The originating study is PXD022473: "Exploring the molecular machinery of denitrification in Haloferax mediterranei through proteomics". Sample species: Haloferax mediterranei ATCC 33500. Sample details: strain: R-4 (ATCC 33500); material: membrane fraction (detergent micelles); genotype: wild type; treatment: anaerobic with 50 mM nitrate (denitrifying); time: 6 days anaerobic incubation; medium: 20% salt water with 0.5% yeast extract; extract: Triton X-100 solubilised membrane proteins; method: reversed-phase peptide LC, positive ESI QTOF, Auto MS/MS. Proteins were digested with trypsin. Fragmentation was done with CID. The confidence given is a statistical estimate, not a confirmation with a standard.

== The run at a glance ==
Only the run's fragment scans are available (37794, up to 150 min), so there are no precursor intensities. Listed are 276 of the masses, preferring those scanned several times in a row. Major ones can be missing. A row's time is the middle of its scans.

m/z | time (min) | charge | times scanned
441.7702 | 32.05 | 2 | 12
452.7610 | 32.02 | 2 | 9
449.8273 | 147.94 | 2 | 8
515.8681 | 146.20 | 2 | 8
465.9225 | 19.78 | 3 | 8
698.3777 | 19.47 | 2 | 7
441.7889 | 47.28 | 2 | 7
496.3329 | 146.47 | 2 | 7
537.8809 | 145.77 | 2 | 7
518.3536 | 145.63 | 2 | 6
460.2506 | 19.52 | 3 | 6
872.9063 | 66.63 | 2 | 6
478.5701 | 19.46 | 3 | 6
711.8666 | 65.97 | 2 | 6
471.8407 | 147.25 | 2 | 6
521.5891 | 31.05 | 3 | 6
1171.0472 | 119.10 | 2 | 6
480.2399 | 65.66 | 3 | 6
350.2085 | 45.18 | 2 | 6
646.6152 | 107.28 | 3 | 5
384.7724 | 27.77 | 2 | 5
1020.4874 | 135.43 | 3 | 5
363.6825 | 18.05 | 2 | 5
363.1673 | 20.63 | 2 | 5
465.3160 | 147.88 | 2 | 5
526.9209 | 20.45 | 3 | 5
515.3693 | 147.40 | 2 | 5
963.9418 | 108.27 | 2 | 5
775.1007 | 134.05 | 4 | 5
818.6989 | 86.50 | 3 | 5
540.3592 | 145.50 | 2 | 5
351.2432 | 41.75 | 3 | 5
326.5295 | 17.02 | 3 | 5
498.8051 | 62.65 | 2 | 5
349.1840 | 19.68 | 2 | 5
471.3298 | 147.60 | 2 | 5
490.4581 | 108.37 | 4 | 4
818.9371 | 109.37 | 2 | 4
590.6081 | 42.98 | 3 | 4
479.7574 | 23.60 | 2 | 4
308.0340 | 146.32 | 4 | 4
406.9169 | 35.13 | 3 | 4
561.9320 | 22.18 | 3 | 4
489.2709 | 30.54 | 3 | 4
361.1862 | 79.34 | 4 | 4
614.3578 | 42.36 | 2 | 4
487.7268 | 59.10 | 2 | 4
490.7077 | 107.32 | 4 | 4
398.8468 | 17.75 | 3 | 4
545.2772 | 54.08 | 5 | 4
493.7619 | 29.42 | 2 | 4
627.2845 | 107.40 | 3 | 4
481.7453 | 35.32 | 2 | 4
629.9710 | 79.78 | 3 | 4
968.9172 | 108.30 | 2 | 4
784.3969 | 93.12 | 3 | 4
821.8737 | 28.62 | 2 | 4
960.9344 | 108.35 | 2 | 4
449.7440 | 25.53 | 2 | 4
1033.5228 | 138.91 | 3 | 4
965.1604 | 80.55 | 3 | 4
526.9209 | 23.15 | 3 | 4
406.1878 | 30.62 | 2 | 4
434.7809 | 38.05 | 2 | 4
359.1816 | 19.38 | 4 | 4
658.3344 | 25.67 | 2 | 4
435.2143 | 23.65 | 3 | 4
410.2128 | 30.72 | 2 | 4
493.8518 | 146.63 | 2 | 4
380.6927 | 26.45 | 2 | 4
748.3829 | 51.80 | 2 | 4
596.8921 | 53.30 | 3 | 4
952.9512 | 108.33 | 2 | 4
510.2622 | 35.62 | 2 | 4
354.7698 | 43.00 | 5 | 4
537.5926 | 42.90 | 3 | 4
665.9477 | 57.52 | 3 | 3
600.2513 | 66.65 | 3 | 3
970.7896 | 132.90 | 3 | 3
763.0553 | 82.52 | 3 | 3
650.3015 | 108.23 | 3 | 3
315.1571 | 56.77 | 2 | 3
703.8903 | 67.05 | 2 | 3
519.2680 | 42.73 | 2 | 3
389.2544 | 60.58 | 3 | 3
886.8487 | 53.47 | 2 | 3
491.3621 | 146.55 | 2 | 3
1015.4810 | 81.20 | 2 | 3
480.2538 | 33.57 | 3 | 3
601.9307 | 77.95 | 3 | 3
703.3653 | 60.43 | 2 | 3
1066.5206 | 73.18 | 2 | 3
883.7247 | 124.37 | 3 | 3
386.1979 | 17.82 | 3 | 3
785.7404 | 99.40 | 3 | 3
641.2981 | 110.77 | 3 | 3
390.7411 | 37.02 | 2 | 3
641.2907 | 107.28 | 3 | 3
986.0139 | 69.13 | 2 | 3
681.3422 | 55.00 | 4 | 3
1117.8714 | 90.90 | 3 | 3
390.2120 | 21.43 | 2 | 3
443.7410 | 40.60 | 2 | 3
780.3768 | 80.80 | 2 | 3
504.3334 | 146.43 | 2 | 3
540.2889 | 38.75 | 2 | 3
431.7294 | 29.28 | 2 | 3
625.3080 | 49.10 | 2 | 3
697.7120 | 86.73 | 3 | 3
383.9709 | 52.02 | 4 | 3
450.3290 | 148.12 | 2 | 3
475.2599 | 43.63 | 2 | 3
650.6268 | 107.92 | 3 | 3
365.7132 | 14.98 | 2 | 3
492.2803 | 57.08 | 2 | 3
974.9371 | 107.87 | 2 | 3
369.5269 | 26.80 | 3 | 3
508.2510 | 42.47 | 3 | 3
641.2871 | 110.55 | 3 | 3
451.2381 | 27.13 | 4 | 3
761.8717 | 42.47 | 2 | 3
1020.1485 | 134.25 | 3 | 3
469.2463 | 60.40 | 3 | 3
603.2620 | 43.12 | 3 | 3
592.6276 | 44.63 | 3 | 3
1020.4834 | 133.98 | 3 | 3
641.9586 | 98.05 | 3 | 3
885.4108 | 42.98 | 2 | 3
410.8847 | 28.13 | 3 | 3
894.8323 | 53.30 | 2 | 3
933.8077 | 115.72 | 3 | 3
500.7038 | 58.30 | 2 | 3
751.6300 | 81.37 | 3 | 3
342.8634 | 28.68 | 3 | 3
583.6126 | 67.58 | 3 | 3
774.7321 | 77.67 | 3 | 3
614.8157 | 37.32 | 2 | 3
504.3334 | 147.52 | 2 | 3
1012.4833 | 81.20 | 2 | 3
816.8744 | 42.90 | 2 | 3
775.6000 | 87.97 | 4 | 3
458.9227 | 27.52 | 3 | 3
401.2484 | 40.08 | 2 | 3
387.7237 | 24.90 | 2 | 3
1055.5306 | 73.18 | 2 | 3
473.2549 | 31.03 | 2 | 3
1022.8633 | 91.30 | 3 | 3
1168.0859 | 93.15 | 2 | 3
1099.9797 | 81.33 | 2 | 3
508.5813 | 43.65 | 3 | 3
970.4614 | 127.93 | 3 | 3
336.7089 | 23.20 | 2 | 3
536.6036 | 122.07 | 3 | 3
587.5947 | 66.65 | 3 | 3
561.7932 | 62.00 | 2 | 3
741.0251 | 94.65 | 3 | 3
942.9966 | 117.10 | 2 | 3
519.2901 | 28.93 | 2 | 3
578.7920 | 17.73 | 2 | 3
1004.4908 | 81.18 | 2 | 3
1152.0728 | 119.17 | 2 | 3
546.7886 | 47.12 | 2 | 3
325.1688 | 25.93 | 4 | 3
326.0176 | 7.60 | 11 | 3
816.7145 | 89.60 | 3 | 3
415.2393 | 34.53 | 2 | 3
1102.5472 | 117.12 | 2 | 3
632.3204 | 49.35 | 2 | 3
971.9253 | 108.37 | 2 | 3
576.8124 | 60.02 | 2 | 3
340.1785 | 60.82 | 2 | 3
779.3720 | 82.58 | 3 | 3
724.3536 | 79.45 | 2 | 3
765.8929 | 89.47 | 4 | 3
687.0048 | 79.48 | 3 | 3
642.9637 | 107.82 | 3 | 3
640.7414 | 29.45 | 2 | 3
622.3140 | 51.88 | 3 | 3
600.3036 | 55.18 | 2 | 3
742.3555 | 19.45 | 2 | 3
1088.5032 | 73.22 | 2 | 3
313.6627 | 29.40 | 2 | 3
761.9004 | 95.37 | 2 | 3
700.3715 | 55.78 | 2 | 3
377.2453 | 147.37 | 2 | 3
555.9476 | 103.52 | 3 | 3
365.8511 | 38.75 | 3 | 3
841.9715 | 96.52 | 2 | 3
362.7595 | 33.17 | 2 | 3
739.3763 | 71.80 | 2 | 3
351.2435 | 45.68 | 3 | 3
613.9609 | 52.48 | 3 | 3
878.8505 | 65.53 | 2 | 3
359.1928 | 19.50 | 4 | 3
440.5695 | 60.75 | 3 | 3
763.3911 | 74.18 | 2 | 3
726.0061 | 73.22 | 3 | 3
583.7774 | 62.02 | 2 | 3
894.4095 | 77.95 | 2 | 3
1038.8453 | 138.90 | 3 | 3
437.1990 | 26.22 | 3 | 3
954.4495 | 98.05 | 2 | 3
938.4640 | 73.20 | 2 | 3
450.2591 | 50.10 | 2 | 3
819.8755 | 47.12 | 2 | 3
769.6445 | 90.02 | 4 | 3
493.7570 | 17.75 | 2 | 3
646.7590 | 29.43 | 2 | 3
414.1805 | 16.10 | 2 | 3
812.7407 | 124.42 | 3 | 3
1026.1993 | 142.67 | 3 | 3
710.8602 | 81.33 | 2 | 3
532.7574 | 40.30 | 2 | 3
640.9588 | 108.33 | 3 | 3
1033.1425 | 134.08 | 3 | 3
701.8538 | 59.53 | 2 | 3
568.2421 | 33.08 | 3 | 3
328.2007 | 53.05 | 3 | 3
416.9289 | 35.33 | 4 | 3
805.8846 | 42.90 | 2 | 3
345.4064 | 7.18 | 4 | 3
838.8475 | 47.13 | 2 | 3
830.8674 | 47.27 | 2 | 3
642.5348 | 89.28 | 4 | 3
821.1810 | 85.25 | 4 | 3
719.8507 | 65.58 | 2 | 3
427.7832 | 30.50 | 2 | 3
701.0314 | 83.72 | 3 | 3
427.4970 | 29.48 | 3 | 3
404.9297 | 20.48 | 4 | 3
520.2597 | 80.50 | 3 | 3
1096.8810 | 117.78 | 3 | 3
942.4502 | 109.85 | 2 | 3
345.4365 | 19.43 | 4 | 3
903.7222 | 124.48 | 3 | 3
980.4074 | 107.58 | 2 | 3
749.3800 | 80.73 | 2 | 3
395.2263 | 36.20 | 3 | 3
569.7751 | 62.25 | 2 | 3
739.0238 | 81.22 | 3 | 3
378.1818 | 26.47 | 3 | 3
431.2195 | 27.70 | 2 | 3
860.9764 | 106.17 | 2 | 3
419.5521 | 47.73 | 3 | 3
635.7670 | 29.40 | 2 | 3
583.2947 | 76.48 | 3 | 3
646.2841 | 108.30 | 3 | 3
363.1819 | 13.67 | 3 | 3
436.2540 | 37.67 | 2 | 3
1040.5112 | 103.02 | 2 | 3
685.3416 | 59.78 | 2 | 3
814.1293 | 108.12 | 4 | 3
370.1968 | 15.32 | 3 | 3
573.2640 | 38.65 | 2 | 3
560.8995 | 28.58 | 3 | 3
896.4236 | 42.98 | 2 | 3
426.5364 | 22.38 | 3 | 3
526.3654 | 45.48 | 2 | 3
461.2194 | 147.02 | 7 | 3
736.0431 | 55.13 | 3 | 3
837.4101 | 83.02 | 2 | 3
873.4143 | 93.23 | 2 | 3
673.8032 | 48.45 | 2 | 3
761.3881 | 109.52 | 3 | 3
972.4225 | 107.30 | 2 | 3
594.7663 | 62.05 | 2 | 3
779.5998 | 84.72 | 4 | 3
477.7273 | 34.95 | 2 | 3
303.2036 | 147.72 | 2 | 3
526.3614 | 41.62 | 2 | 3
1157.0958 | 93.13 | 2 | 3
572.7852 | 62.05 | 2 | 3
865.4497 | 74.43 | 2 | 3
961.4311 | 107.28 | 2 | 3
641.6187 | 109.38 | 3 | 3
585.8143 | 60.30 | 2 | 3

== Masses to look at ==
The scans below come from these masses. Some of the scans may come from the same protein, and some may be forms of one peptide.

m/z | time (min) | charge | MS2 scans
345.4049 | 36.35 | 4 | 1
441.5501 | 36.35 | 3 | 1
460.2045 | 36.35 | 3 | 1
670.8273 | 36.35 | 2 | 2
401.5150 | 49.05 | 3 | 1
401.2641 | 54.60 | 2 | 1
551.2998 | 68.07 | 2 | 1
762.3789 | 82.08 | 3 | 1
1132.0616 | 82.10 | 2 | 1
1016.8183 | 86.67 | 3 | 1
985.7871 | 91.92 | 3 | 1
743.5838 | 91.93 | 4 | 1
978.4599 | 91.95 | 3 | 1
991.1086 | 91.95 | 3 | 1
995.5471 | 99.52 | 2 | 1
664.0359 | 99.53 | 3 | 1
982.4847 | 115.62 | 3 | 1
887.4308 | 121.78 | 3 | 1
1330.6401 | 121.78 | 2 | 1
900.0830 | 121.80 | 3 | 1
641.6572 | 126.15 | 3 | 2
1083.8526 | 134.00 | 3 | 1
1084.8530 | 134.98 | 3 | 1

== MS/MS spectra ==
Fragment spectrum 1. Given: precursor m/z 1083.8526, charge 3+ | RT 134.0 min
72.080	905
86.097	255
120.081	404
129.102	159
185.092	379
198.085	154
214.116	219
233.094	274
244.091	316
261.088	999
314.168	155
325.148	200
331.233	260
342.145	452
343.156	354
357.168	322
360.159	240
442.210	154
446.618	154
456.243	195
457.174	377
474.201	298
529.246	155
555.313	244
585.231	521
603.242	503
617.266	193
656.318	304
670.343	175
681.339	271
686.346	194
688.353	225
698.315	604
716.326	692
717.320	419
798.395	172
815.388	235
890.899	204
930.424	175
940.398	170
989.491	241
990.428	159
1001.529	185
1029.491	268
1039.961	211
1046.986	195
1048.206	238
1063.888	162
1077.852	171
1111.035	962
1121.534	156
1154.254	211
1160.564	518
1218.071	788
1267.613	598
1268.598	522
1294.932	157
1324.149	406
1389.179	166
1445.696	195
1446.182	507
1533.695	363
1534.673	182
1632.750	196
Best match: EMVDQLVDVGADVVFVGDGIDDMAQHYLAK, probable, 90%
Protein: Thermosome, alpha subunit (thsA, I3R0X3)
Matched peaks: 331.233 y3, 681.339 y12 2+, 1533.695 y14, 1632.750 y15, 989.491 y18 2+, 1046.986 y19 2+, 1111.035 y21 2+, 1160.564 y22 2+, 1218.071 y23 2+, 1267.613 y24 2+, 1324.149 y25 2+, 1445.696 y27 2+, 261.088 b2, 360.159 b3, 603.242 b5, 716.326 b6, 815.388 b7, 930.424 b8, 1029.491 b9, 129.102 y1-H2O, 342.145 b3-H2O, 457.174 b4-H2O, 585.231 b5-H2O, 698.315 b6-H2O, 233.094 a2, 1077.852 precursor-H2O 3+, 244.091 DQ internal, 314.168 VDV internal, 456.243 VDQL internal, 474.201 MVDQ internal, 72.080 V immonium, 86.097 L/I immonium, 120.081 F immonium

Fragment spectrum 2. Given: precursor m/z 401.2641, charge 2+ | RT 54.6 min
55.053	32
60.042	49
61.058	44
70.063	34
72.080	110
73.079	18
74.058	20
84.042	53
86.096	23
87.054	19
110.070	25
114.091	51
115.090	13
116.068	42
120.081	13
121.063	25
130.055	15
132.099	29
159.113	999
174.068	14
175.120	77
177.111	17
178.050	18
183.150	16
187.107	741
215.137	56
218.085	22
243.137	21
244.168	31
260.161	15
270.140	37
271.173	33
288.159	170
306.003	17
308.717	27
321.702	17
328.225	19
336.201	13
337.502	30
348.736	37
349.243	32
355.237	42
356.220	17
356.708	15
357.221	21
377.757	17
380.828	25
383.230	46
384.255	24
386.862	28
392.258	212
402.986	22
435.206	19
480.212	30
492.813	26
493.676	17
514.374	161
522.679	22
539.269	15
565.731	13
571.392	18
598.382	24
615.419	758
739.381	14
Best match: unidentified

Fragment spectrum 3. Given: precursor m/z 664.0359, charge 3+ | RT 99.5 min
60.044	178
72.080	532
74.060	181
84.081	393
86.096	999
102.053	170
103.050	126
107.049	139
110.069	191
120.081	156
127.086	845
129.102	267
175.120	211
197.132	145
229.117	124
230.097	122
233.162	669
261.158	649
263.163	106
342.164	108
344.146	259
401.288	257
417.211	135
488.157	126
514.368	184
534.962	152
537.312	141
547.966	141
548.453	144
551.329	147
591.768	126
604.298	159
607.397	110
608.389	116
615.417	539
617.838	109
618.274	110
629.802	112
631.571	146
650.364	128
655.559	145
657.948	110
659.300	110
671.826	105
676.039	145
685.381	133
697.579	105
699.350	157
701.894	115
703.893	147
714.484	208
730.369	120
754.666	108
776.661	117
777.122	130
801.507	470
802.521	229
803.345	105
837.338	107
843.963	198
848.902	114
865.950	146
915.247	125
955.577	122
Best match: IFVEDVEDAK[Carbamyl]SVTLILR, probable, 90%
Protein: Thermosome, alpha subunit (thsA, I3R0X3)
Matched peaks: 175.120 y1, 401.288 y3, 514.368 y4, 615.417 y5, 714.484 y6, 801.507 y7, 261.158 b2, 604.298 b5, 955.577 y8-NH3, 685.381 y12-NH3 2+, 629.802 b11-H2O 2+, 233.162 a2, 229.117 VE internal, 344.146 VED internal, 60.044 S immonium, 72.080 V immonium, 74.060 T immonium, 86.096 L/I immonium, 120.081 F immonium

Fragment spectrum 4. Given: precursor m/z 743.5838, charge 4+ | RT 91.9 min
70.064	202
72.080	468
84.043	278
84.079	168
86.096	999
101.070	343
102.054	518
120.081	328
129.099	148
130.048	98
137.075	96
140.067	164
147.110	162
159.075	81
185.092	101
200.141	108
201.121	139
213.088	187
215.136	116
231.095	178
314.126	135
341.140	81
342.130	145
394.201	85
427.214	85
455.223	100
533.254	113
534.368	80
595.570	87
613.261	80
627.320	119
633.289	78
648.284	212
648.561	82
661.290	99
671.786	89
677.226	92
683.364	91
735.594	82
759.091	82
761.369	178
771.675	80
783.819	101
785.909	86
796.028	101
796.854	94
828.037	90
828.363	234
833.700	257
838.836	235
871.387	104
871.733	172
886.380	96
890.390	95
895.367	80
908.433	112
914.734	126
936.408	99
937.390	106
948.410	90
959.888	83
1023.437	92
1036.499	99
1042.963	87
Best match: ETEIDAEVNVTDPDQLQQFLDQEEK plus a calcium ion in place of two protons (+37.947 Da), site not determined, possible, 40% / another sequence or form, possible, 60%
Protein: Thermosome, alpha subunit (thsA, I3R0X3), if the peptide is right
Matched peaks: 147.110 y1, 533.254 y4, 648.284 y5, 761.369 y6, 908.433 y7, 1036.499 y8, 828.363 y13 2+, 936.408 y15 2+, 1042.963 y17 2+, 231.095 b2, 213.088 b2-H2O, 342.130 b3-H2O, 102.054 a1, 201.121 VT internal, 70.064 P immonium, 72.080 V immonium, 84.079 K-NH3 immonium, 86.096 L/I immonium, 101.070 Q immonium, 120.081 F immonium

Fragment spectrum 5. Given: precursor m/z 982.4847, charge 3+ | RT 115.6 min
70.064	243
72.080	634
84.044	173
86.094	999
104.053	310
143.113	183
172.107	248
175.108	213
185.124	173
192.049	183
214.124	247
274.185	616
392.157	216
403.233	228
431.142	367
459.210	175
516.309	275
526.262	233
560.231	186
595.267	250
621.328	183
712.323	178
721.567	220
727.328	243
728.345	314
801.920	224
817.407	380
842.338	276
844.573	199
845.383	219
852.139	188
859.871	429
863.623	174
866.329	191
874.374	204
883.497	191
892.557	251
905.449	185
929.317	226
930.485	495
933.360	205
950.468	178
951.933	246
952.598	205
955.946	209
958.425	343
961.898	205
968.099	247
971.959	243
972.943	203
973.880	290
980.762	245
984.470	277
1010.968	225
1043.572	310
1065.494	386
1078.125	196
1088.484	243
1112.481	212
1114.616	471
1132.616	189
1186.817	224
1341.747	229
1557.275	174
Best match: ERVDENMPFAVEDADIAILDDALEVR, probable, 90%
Protein: Thermosome, alpha subunit (thsA, I3R0X3)
Matched peaks: 274.185 y2, 403.233 y3, 516.309 y4, 817.407 y7, 930.485 y8, 1043.572 y9, 1114.616 y10, 874.374 b7, 595.267 b10 2+, 859.871 b15 2+, 951.933 b17 2+, 905.449 y17-H2O 2+, 431.142 EDAD internal, 70.064 P immonium, 72.080 V immonium, 84.044 E-H2O immonium, 86.094 L/I immonium, 104.053 M immonium

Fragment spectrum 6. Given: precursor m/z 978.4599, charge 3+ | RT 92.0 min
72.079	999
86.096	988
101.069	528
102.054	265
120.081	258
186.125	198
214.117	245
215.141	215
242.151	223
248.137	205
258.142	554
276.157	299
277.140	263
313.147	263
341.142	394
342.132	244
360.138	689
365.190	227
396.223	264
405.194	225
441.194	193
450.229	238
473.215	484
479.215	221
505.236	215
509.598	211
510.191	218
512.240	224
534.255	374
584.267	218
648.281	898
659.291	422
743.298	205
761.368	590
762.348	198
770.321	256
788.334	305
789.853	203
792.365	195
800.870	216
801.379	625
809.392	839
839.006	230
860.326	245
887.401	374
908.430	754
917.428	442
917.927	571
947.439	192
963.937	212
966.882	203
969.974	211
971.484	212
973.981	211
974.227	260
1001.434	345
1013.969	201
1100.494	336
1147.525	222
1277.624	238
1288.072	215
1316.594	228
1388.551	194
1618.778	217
Best match: ETEIDAEVNVTDPDQLQQFLDQEEK, confident, 99%
Protein: Thermosome, alpha subunit (thsA, I3R0X3)
Matched peaks: 276.157 y2, 405.194 y3, 648.281 y5, 761.368 y6, 908.430 y7, 1277.624 y10, 809.392 y13 2+, 917.428 y15 2+, 360.138 b3, 473.215 b4, 659.291 b6, 788.334 b7, 887.401 b8, 1001.434 b9, 1100.494 b10, 1316.594 b12, 258.142 y2-H2O, 1147.525 y9-NH3, 800.870 y13-NH3 2+, 342.132 b3-H2O, 770.321 b7-H2O, 102.054 a1, 186.125 VN-CO internal, 214.117 VN internal, 242.151 QL internal, 341.142 PDQ internal, 72.079 V immonium, 86.096 L/I immonium, 120.081 F immonium, 917.927 y15 2+ M+1

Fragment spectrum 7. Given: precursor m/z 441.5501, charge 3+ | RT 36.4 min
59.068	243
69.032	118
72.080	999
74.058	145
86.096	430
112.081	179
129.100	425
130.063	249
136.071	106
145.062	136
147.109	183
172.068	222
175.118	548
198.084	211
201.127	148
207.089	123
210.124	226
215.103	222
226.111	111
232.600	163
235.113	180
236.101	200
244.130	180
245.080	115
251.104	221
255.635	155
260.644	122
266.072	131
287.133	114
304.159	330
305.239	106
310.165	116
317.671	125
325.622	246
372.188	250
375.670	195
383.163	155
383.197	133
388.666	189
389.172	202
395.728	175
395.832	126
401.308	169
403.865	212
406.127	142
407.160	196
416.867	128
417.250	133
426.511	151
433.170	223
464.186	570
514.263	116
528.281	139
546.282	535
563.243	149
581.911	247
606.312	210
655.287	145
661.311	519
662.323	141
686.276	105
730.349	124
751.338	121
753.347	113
Best match: GGTE[Dehydrated]HVVDELER, possible, 45% / GGT[Dehydrated]EHVVDELER, possible, 40% / another sequence or form, unlikely, 15%
Positional isomers that this scan does not fully resolve.
Protein: Thermosome, alpha subunit (thsA, I3R0X3)
Matched peaks (best match): 175.118 y1, 304.159 y2, 546.282 y4, 661.311 y5, 464.186 b5, 232.600 b5 2+, 662.323 b7, 389.172 b8 2+, 287.133 y2-NH3, 528.281 y4-H2O, 198.084 b3-H2O, 72.080 V immonium, 86.096 L/I immonium

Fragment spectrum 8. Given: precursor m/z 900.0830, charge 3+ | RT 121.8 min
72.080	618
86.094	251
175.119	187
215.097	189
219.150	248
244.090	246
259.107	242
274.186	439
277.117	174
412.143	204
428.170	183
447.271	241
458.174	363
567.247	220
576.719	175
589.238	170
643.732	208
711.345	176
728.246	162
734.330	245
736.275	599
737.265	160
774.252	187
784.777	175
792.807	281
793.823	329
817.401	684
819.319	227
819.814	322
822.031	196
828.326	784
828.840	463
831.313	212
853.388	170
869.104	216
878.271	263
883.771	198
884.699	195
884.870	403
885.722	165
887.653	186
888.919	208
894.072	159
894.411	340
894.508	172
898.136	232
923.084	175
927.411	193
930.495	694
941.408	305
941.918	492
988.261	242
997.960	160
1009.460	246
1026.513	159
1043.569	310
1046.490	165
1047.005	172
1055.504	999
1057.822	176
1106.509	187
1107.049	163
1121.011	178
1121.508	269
Best match: VDENMPFAVEDADIAILDDALEVR plus a calcium ion in place of two protons (+37.947 Da), site not determined, possible, 40% / another sequence or form, possible, 60%
Protein: Thermosome, alpha subunit (thsA, I3R0X3), if the peptide is right
Matched peaks: 175.119 y1, 274.186 y2, 817.401 y7, 930.495 y8, 1043.569 y9, 1055.504 y19 2+, 1121.011 y20 2+, 589.238 b5, 888.919 y16-H2O 2+, 997.960 y18-H2O 2+, 1046.490 y19-H2O 2+, 1047.005 y19-NH3 2+, 894.072 precursor-H2O 3+, 894.411 precursor-NH3 3+, 72.080 V immonium, 86.094 L/I immonium, 1121.508 y20 2+ M+1

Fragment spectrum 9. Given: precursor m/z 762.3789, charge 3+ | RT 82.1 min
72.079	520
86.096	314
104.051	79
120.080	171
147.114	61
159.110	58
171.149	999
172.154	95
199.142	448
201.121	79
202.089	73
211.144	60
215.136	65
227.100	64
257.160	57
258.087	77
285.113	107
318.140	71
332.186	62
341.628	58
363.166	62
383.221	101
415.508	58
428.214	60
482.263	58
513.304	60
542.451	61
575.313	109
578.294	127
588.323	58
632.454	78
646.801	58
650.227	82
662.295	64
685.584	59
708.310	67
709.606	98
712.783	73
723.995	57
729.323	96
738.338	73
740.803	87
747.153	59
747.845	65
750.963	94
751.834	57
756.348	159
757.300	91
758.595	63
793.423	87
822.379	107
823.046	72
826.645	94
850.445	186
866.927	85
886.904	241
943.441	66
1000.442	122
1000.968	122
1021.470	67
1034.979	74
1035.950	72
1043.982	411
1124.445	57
Best match: VVSNLEDIEADDLGFAGSVGQK, carrying a sodium ion in place of a proton (+21.982 Da) at an undetermined site, possible, 40% / another sequence or form, possible, 60%
Protein: Thermosome, alpha subunit (thsA, I3R0X3), if the peptide is right
Matched peaks: 147.114 y1, 575.313 y6, 793.423 y8, 850.445 y9, 482.263 y10 2+, 822.379 y16 2+, 886.904 y17 2+, 943.441 y18 2+, 1043.982 y20 2+, 199.142 b2, 513.304 b5, 1021.470 b9, 257.160 y2-H2O, 1034.979 y20-H2O 2+, 171.149 a2, 363.166 FAGS internal, 72.079 V immonium, 86.096 L/I immonium, 120.080 F immonium, 172.154 a2 M+1

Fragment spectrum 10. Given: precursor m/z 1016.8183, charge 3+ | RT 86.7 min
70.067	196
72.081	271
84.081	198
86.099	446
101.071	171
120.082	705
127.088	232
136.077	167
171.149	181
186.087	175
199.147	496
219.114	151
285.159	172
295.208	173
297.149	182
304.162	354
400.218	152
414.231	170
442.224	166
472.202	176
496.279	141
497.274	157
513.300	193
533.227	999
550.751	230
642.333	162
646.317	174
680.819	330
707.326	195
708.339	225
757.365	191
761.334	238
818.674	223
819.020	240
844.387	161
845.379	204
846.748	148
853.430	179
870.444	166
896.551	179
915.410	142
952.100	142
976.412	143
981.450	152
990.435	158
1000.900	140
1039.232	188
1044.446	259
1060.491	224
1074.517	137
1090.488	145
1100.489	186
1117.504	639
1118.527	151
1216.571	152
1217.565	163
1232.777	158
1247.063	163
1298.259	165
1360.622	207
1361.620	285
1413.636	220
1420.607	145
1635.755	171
Best match: VVSNLEDIEADDLGFAGSVGQK[Carbamyl]DIGGDER, probable, 90%
Protein: Thermosome, alpha subunit (thsA, I3R0X3)
Matched peaks: 304.162 y2, 533.227 y5, 646.317 y6, 761.334 y7, 1060.491 y9, 1117.504 y10, 1216.571 y11, 1360.622 y13, 680.819 y13 2+, 1635.755 y16, 199.147 b2, 400.218 b4, 513.300 b5, 642.333 b6, 757.365 b7, 870.444 b8, 1413.636 b13, 915.410 y8-NH3, 1100.489 y10-NH3, 550.751 y10-NH3 2+, 707.326 y14-H2O 2+, 981.450 y19-NH3 2+, 496.279 b5-NH3, 853.430 b8-NH3, 171.149 a2, 186.087 GQ internal, 414.231 VSNL internal, 472.202 NLED internal, 72.081 V immonium, 86.099 L/I immonium, 101.071 Q immonium, 120.082 F immonium, 1217.565 y11 M+1, 1361.620 y13 M+1

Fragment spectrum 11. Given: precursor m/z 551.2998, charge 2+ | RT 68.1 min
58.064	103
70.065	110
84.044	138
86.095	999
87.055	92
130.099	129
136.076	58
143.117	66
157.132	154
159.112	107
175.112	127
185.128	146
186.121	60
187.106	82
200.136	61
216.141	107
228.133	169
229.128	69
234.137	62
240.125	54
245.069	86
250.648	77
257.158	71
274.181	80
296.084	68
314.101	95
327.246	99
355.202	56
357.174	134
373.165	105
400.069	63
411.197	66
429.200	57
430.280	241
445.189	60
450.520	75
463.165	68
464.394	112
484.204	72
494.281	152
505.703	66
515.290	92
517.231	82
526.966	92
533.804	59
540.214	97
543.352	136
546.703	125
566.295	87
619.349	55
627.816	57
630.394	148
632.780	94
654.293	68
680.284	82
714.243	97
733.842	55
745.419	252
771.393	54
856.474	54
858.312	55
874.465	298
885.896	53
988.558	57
Best match: [Carbamyl]-AIEDSLGVVR, probable, 85% / another sequence or form, unlikely, 15%
Protein: Thermosome, alpha subunit (thsA, I3R0X3)
Matched peaks: 430.280 y4, 543.352 y5, 630.394 y6, 745.419 y7, 874.465 y8, 494.281 y9 2+, 228.133 b2, 357.174 b3, 257.158 y2-NH3, 87.055 a1, 200.136 a2, 445.189 IEDS internal, 84.044 E-H2O immonium, 86.095 L/I immonium

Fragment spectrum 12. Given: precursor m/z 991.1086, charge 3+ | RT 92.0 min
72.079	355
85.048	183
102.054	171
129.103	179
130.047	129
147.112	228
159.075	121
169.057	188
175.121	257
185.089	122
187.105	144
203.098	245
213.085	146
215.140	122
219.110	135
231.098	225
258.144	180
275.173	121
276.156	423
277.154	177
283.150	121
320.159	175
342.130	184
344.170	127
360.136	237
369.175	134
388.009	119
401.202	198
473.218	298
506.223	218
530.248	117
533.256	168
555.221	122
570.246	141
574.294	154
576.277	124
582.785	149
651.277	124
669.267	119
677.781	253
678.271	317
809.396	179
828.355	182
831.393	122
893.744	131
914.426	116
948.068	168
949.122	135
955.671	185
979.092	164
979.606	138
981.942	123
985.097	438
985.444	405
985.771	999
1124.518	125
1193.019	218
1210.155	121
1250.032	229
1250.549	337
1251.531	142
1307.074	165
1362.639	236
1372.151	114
Best match: ETEIDAEVNVTDPDQLQQFLDQEEK with a calcium ion in place of two protons (+37.947 Da); the site is not settled, possible, 40% / another sequence or form, possible, 60%
Protein: Thermosome, alpha subunit (thsA, I3R0X3), if the peptide is right
Matched peaks: 147.112 y1, 276.156 y2, 533.256 y4, 582.785 y9 2+, 809.396 y13 2+, 1250.032 y21 2+, 231.098 b2, 360.136 b3, 473.218 b4, 129.103 y1-H2O, 258.144 y2-H2O, 213.085 b2-H2O, 342.130 b3-H2O, 570.246 b5-H2O, 102.054 a1, 985.097 precursor-H2O 3+, 985.444 precursor-NH3 3+, 72.079 V immonium, 985.771 precursor-NH3 3+ M+1

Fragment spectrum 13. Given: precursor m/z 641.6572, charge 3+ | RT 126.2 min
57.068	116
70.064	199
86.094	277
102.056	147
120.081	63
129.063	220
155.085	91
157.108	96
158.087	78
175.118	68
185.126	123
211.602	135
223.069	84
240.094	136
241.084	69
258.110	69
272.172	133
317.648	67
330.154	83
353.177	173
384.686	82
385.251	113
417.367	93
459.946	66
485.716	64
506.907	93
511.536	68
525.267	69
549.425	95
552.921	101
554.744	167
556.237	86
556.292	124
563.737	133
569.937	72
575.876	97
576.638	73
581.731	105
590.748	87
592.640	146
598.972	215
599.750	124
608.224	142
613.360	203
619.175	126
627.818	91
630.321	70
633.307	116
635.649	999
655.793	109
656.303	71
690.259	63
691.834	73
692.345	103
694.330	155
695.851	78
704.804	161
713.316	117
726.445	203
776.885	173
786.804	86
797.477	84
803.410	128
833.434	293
Best match: EQLAVEAFAEALDIIPR, carrying a calcium ion in place of two protons (+37.947 Da) at an undetermined site, probable, 90%
Protein: Thermosome, alpha subunit (thsA, I3R0X3)
Matched peaks: 175.118 y1, 272.172 y2, 385.251 y3, 613.360 y5, 726.445 y6, 797.477 y7, 691.834 y12 2+, 776.885 y14 2+, 833.434 y15 2+, 258.110 b2, 157.108 y1-H2O, 240.094 b2-H2O, 241.084 b2-NH3, 353.177 b3-H2O, 102.056 a1, 635.649 precursor-H2O 3+, 185.126 LA internal, 70.064 P immonium, 86.094 L/I immonium, 120.081 F immonium

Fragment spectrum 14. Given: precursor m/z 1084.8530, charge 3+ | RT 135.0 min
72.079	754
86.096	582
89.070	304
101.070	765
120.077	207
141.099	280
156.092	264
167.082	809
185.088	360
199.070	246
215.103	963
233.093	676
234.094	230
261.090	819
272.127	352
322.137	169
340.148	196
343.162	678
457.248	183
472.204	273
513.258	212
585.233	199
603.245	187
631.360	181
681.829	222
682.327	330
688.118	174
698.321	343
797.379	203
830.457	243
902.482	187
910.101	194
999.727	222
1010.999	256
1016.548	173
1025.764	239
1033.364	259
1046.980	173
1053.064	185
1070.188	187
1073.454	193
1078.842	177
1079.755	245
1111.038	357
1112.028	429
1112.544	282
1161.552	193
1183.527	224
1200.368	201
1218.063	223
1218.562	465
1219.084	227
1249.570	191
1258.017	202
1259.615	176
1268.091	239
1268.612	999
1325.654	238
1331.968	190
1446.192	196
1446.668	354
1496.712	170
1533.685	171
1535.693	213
Best match: EMVDQLVDVGADVVFVGDGIDDMAQHYLAK picked at isotope +3, possible, 60% / another sequence or form, possible, 40%
Protein: Thermosome, alpha subunit (thsA, I3R0X3), if the peptide is right
Matched peaks: 631.360 y5, 830.457 y7, 1533.685 y14, 1111.038 y21 2+, 1218.063 y23 2+, 261.090 b2, 603.245 b5, 585.233 b5-H2O, 698.321 b6-H2O, 797.379 b7-H2O, 233.093 a2, 343.162 VDQ internal, 72.079 V immonium, 86.096 L/I immonium, 101.070 Q immonium, 1218.562 y23 2+ M+1

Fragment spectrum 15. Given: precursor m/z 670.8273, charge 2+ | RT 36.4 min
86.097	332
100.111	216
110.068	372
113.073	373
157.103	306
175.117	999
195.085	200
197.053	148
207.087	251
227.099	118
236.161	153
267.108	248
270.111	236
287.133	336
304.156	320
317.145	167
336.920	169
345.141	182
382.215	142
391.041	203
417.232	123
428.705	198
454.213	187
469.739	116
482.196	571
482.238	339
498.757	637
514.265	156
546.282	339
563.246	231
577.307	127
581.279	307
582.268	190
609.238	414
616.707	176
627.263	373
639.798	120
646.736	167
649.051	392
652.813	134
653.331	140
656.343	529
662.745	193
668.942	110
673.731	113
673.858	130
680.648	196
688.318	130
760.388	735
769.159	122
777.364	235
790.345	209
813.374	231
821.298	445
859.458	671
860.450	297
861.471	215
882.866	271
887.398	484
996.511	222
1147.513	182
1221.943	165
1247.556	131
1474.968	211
Best match: GGTEHVVDELER, confident, 99%
Protein: Thermosome, alpha subunit (thsA, I3R0X3)
Matched peaks: 175.117 y1, 304.156 y2, 546.282 y4, 760.388 y6, 859.458 y7, 996.511 y8, 498.757 y8 2+, 345.141 b4, 482.196 b5, 581.279 b6, 287.133 y2-NH3, 777.364 b8-H2O, 317.145 a4, 86.097 L/I immonium

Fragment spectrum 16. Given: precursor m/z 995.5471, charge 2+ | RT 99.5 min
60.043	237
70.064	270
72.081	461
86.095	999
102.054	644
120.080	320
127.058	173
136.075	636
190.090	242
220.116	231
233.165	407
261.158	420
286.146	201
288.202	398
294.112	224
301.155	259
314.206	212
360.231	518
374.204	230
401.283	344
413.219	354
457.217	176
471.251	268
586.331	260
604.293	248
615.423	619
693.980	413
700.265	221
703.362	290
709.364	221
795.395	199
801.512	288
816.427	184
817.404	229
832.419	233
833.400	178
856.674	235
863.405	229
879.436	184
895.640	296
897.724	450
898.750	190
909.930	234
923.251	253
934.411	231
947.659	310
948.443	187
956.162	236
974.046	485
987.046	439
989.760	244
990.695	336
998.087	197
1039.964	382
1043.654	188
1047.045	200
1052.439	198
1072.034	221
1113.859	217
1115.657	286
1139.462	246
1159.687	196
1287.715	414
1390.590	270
The same neutral mass as scan 3, in a different charge state and at about the same time. The peaks in common include scan 3's b2, b5, y3, y5 and y7.
Best match: IFVEDVEDAK[Carbamyl]SVTLILR, probable, 90%
Protein: Thermosome, alpha subunit (thsA, I3R0X3)
Matched peaks: 288.202 y2, 401.283 y3, 615.423 y5, 801.512 y7, 1043.654 y9, 1287.715 y11, 261.158 b2, 360.231 b3, 604.293 b5, 703.362 b6, 832.419 b7, 795.395 b14 2+, 471.251 b4-H2O, 233.165 a2, 987.046 precursor-NH3 2+, 314.206 VTL internal, 60.043 S immonium, 72.081 V immonium, 86.095 L/I immonium, 102.054 E immonium, 120.080 F immonium

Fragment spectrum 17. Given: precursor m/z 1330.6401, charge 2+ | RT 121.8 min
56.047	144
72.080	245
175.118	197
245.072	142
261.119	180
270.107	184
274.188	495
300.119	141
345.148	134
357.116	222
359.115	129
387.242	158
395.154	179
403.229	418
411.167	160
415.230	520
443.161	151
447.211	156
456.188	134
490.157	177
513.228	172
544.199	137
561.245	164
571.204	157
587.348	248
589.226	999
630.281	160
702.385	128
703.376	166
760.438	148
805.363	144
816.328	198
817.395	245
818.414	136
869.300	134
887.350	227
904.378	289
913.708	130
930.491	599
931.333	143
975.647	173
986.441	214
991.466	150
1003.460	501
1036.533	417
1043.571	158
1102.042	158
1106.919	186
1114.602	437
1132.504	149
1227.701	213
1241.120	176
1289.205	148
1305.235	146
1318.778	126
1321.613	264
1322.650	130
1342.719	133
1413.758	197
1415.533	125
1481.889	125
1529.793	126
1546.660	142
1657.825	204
Relative to scan 5, this peptide measures about 285.17 Da lighter. The peaks in common include that scan's y2, y3, y7, y8, y9 and y10.
Best match: VDENMPFAVEDADIAILDDALEVR, confident, 99%
Protein: Thermosome, alpha subunit (thsA, I3R0X3)
Matched peaks: 175.118 y1, 274.188 y2, 403.229 y3, 587.348 y5, 702.385 y6, 817.395 y7, 930.491 y8, 1043.571 y9, 1114.602 y10, 1227.701 y11, 1342.719 y12, 1413.758 y13, 1657.825 y15, 1036.533 y19 2+, 1102.042 y20 2+, 589.226 b5, 904.378 b8, 1003.460 b9, 1132.504 b10, 1546.660 b14, 816.328 b7-NH3, 887.350 b8-NH3, 986.441 b9-NH3, 1321.613 precursor-H2O 2+, 415.230 PFAV internal, 490.157 DENM internal, 72.080 V immonium

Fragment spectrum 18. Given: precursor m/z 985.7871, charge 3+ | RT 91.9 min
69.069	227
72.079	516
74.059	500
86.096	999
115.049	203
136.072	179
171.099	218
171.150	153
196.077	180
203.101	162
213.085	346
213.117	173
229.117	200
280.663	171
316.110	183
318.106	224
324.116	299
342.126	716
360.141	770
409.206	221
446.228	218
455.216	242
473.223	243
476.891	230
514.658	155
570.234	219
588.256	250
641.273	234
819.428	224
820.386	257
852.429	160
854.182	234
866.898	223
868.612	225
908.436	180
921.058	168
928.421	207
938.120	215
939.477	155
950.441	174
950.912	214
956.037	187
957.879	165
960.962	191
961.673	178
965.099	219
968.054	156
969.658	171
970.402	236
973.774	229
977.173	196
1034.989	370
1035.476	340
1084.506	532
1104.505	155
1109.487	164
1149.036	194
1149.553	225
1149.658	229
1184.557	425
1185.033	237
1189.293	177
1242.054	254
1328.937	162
Best match: ETEIDAEVNVTDPDQLQQFLDQEEK with a sodium ion in place of a proton (+21.982 Da) (unlocalised), possible, 40% / another sequence or form, possible, 60%
Protein: Thermosome, alpha subunit (thsA, I3R0X3), if the peptide is right
Matched peaks: 74.059 y1 2+, 203.101 y3 2+, 908.436 y7, 820.386 y13 2+, 928.421 y15 2+, 1034.989 y17 2+, 1084.506 y18 2+, 1149.036 y19 2+, 1184.557 y20 2+, 1242.054 y21 2+, 360.141 b3, 473.223 b4, 588.256 b5, 213.085 b2-H2O, 342.126 b3-H2O, 455.216 b4-H2O, 570.234 b5-H2O, 641.273 b6-H2O, 229.117 ID internal, 72.079 V immonium, 86.096 L/I immonium

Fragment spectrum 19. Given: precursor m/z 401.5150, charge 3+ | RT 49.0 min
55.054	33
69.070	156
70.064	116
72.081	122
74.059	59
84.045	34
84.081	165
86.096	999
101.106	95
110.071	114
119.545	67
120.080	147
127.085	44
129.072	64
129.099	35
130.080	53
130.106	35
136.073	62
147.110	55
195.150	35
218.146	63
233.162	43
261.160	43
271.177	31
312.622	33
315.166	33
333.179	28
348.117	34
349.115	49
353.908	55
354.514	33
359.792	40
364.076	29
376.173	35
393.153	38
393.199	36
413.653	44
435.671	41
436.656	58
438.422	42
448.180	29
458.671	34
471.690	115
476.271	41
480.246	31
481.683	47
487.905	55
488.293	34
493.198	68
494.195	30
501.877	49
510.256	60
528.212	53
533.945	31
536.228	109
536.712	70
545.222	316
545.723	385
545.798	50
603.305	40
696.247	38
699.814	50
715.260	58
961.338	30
Best match: IFVEDVEDAK + a calcium ion in place of two protons (+37.947 Da) (site open), probable, 90%
Protein: Thermosome, alpha subunit (thsA, I3R0X3)
Matched peaks: 74.059 y1 2+, 218.146 y2, 333.179 y3, 471.690 y8 2+, 545.222 y9 2+, 261.160 b2, 315.166 y3-H2O, 696.247 y6-H2O, 349.115 y6-NH3 2+, 536.228 y9-H2O 2+, 536.712 y9-NH3 2+, 233.162 a2, 72.081 V immonium, 84.045 E-H2O immonium, 84.081 K-NH3 immonium, 86.096 L/I immonium, 101.106 K immonium, 120.080 F immonium, 545.723 y9 2+ M+1

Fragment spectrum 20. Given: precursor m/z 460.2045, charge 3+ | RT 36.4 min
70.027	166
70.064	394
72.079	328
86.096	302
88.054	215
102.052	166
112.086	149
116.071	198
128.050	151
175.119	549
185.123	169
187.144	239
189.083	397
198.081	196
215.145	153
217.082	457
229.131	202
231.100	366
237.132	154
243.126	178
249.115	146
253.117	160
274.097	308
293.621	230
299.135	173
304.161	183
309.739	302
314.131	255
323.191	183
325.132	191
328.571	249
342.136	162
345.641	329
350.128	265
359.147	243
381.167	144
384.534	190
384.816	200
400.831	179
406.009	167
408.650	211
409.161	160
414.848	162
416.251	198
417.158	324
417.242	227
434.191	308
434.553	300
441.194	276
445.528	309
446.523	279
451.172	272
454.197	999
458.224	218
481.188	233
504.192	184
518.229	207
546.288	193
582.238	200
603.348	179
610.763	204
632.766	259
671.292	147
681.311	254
Best match: GGTEHVVDELER plus a calcium ion in place of two protons (+37.947 Da), site not determined, possible, 40% / another sequence or form, possible, 60%
Protein: Thermosome, alpha subunit (thsA, I3R0X3), if the peptide is right
Matched peaks: 175.119 y1, 304.161 y2, 417.242 y3, 546.288 y4, 441.194 y11 3+, 417.158 b8 2+, 454.197 precursor-H2O 3+, 72.079 V immonium, 86.096 L/I immonium, 112.086 R-NH3 immonium

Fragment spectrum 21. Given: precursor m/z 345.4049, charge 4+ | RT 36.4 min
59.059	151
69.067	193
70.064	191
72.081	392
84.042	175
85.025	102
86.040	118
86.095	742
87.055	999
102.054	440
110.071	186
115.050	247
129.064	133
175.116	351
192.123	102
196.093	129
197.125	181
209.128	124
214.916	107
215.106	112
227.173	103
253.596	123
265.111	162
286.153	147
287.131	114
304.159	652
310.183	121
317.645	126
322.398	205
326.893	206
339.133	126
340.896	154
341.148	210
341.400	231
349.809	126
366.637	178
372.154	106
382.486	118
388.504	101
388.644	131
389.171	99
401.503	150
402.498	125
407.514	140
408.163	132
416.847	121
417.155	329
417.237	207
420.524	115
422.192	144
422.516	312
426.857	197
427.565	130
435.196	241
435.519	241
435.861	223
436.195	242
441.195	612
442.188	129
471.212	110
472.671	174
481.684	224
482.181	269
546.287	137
Compared with scan 15, this peptide measures about 37.95 Da heavier. Recurring here: that scan's y1, y2 and y4.
Best match: GGTEHVVDELER with a calcium ion in place of two protons (+37.947 Da) (unlocalised), probable, 90%
Protein: Thermosome, alpha subunit (thsA, I3R0X3)
Matched peaks: 175.116 y1, 304.159 y2, 417.237 y3, 209.128 y3 2+, 546.287 y4, 388.504 y9 3+, 422.192 y10 3+, 441.195 y11 3+, 115.050 b2, 417.155 b8 2+, 481.684 b9 2+, 286.153 y2-H2O, 287.131 y2-NH3, 472.671 b9-H2O 2+, 87.055 a2, 340.896 precursor-H2O 4+, 341.148 precursor-NH3 4+, 72.081 V immonium, 86.095 L/I immonium, 102.054 E immonium, 110.071 H immonium, 341.400 precursor-NH3 4+ M+1

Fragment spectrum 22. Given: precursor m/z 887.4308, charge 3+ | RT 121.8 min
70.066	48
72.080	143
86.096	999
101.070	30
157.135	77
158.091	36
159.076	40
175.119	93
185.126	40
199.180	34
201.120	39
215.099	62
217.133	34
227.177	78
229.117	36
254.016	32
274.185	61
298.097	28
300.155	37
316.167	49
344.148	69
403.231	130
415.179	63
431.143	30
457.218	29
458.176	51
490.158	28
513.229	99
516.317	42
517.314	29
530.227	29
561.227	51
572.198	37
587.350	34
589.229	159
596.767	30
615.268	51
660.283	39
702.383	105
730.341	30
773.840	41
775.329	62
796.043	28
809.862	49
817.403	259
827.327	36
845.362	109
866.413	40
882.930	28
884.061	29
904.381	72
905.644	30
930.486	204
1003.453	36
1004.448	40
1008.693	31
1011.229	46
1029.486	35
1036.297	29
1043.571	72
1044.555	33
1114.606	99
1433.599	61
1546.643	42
Same neutral mass as scan 17, in a different charge state and at about the same time. Recurring here: that scan's y2, y3, y5, y6, y7, y8, y9 and y10.
Best match: VDENMPFAVEDADIAILDDALEVR, confident, 99%
Protein: Thermosome, alpha subunit (thsA, I3R0X3)
Matched peaks: 175.119 y1, 274.185 y2, 403.231 y3, 516.317 y4, 587.350 y5, 702.383 y6, 817.403 y7, 930.486 y8, 1043.571 y9, 1114.606 y10, 215.099 b2, 344.148 b3, 589.229 b5, 904.381 b8, 1003.453 b9, 1433.599 b13, 1546.643 b14, 158.091 y1-NH3, 572.198 b5-NH3, 185.126 IA internal, 199.180 IL-CO internal, 227.177 IL internal, 229.117 VE internal, 300.155 AVE internal, 316.167 PFA internal, 415.179 AVED internal, 431.143 EDAD internal, 490.158 DENM internal, 70.066 P immonium, 72.080 V immonium, 86.096 L/I immonium, 1004.448 b9 M+1

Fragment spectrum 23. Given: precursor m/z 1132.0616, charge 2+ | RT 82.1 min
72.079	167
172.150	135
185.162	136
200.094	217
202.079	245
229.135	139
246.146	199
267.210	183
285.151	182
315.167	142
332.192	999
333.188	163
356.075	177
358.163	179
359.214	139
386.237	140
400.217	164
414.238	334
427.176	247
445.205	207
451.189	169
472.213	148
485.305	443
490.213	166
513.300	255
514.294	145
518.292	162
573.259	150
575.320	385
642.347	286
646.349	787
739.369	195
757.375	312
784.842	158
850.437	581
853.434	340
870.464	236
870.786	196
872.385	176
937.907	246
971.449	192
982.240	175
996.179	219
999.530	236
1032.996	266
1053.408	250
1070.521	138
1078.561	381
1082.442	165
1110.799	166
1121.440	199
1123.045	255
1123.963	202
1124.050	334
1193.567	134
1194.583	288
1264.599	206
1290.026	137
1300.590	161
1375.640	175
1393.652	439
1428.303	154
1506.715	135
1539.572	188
Relative to scan 10, the neutral mass is about 785.32 Da lighter. The peaks in common include that scan's b4, b5, b6, b7 and b8. Shifted by that mass: scan 10's y16 to 850.437 (y9 here).
Best match: VVSNLEDIEADDLGFAGSVGQK, confident, 99%
Protein: Thermosome, alpha subunit (thsA, I3R0X3)
Matched peaks: 332.192 y3, 518.292 y5, 575.320 y6, 646.349 y7, 850.437 y9, 1078.561 y11, 1193.567 y12, 1264.599 y13, 1393.652 y14, 1506.715 y15, 1032.996 y20 2+, 400.217 b4, 513.300 b5, 642.347 b6, 757.375 b7, 870.464 b8, 1070.521 b10, 1300.590 b12, 315.167 y3-NH3, 414.238 y4-NH3, 1375.640 y14-H2O, 739.369 b7-H2O, 853.434 b8-NH3, 485.305 a5, 1123.045 precursor-H2O 2+, 72.079 V immonium

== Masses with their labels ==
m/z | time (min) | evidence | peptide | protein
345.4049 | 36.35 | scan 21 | GGTEHVVDELER with a calcium ion in place of two protons (+37.947 Da); the site is not settled | thsA
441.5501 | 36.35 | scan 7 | GGTE[Dehydrated]HVVDELER (site uncertain) | thsA
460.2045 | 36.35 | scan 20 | GGTEHVVDELER and a calcium ion in place of two protons (+37.947 Da), position not fixed by the fragments (only a guess) | thsA, if the peptide is right
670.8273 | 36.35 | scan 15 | GGTEHVVDELER | thsA
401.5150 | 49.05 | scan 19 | IFVEDVEDAK, carrying a calcium ion in place of two protons (+37.947 Da) at an undetermined site | thsA
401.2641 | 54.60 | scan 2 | unlabelled | -
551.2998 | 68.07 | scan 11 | [Carbamyl]-AIEDSLGVVR | thsA
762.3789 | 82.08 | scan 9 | VVSNLEDIEADDLGFAGSVGQK, carrying a sodium ion in place of a proton (+21.982 Da) at an undetermined site (only a guess) | thsA, if the peptide is right
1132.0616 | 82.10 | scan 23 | VVSNLEDIEADDLGFAGSVGQK | thsA
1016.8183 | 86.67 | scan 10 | VVSNLEDIEADDLGFAGSVGQK[Carbamyl]DIGGDER | thsA
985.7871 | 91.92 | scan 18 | ETEIDAEVNVTDPDQLQQFLDQEEK plus a sodium ion in place of a proton (+21.982 Da), site not determined (only a guess) | thsA, if the peptide is right
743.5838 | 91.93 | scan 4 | ETEIDAEVNVTDPDQLQQFLDQEEK with a calcium ion in place of two protons (+37.947 Da); the site is not settled (only a guess) | thsA, if the peptide is right
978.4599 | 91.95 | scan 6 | ETEIDAEVNVTDPDQLQQFLDQEEK | thsA
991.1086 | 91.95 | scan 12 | ETEIDAEVNVTDPDQLQQFLDQEEK + a calcium ion in place of two protons (+37.947 Da) (site open) (only a guess) | thsA, if the peptide is right
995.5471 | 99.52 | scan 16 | IFVEDVEDAK[Carbamyl]SVTLILR | thsA
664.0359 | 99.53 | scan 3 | IFVEDVEDAK[Carbamyl]SVTLILR | thsA
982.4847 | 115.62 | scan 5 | ERVDENMPFAVEDADIAILDDALEVR | thsA
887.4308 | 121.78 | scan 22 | VDENMPFAVEDADIAILDDALEVR | thsA
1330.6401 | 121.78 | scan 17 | VDENMPFAVEDADIAILDDALEVR | thsA
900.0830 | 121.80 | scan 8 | VDENMPFAVEDADIAILDDALEVR + a calcium ion in place of two protons (+37.947 Da) (site open) (only a guess) | thsA, if the peptide is right
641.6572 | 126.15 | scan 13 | EQLAVEAFAEALDIIPR with a calcium ion in place of two protons (+37.947 Da) (unlocalised) | thsA
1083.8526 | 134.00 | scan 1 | EMVDQLVDVGADVVFVGDGIDDMAQHYLAK | thsA
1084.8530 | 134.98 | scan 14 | EMVDQLVDVGADVVFVGDGIDDMAQHYLAK picked at isotope +3 (uncertain) | thsA, if the peptide is right

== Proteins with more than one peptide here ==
- Scans 1, 3, 5, 6, 7, 10, 11, 13, 15, 16, 17, 19, 21, 22 and 23: 11 peptides of Thermosome, alpha subunit (thsA, I3R0X3). These scans cover residues 222-272, 276-305, 330-397 and 431-447 of its 560 residues. Scans 4, 8, 9, 12, 14, 18 and 20 may belong here too.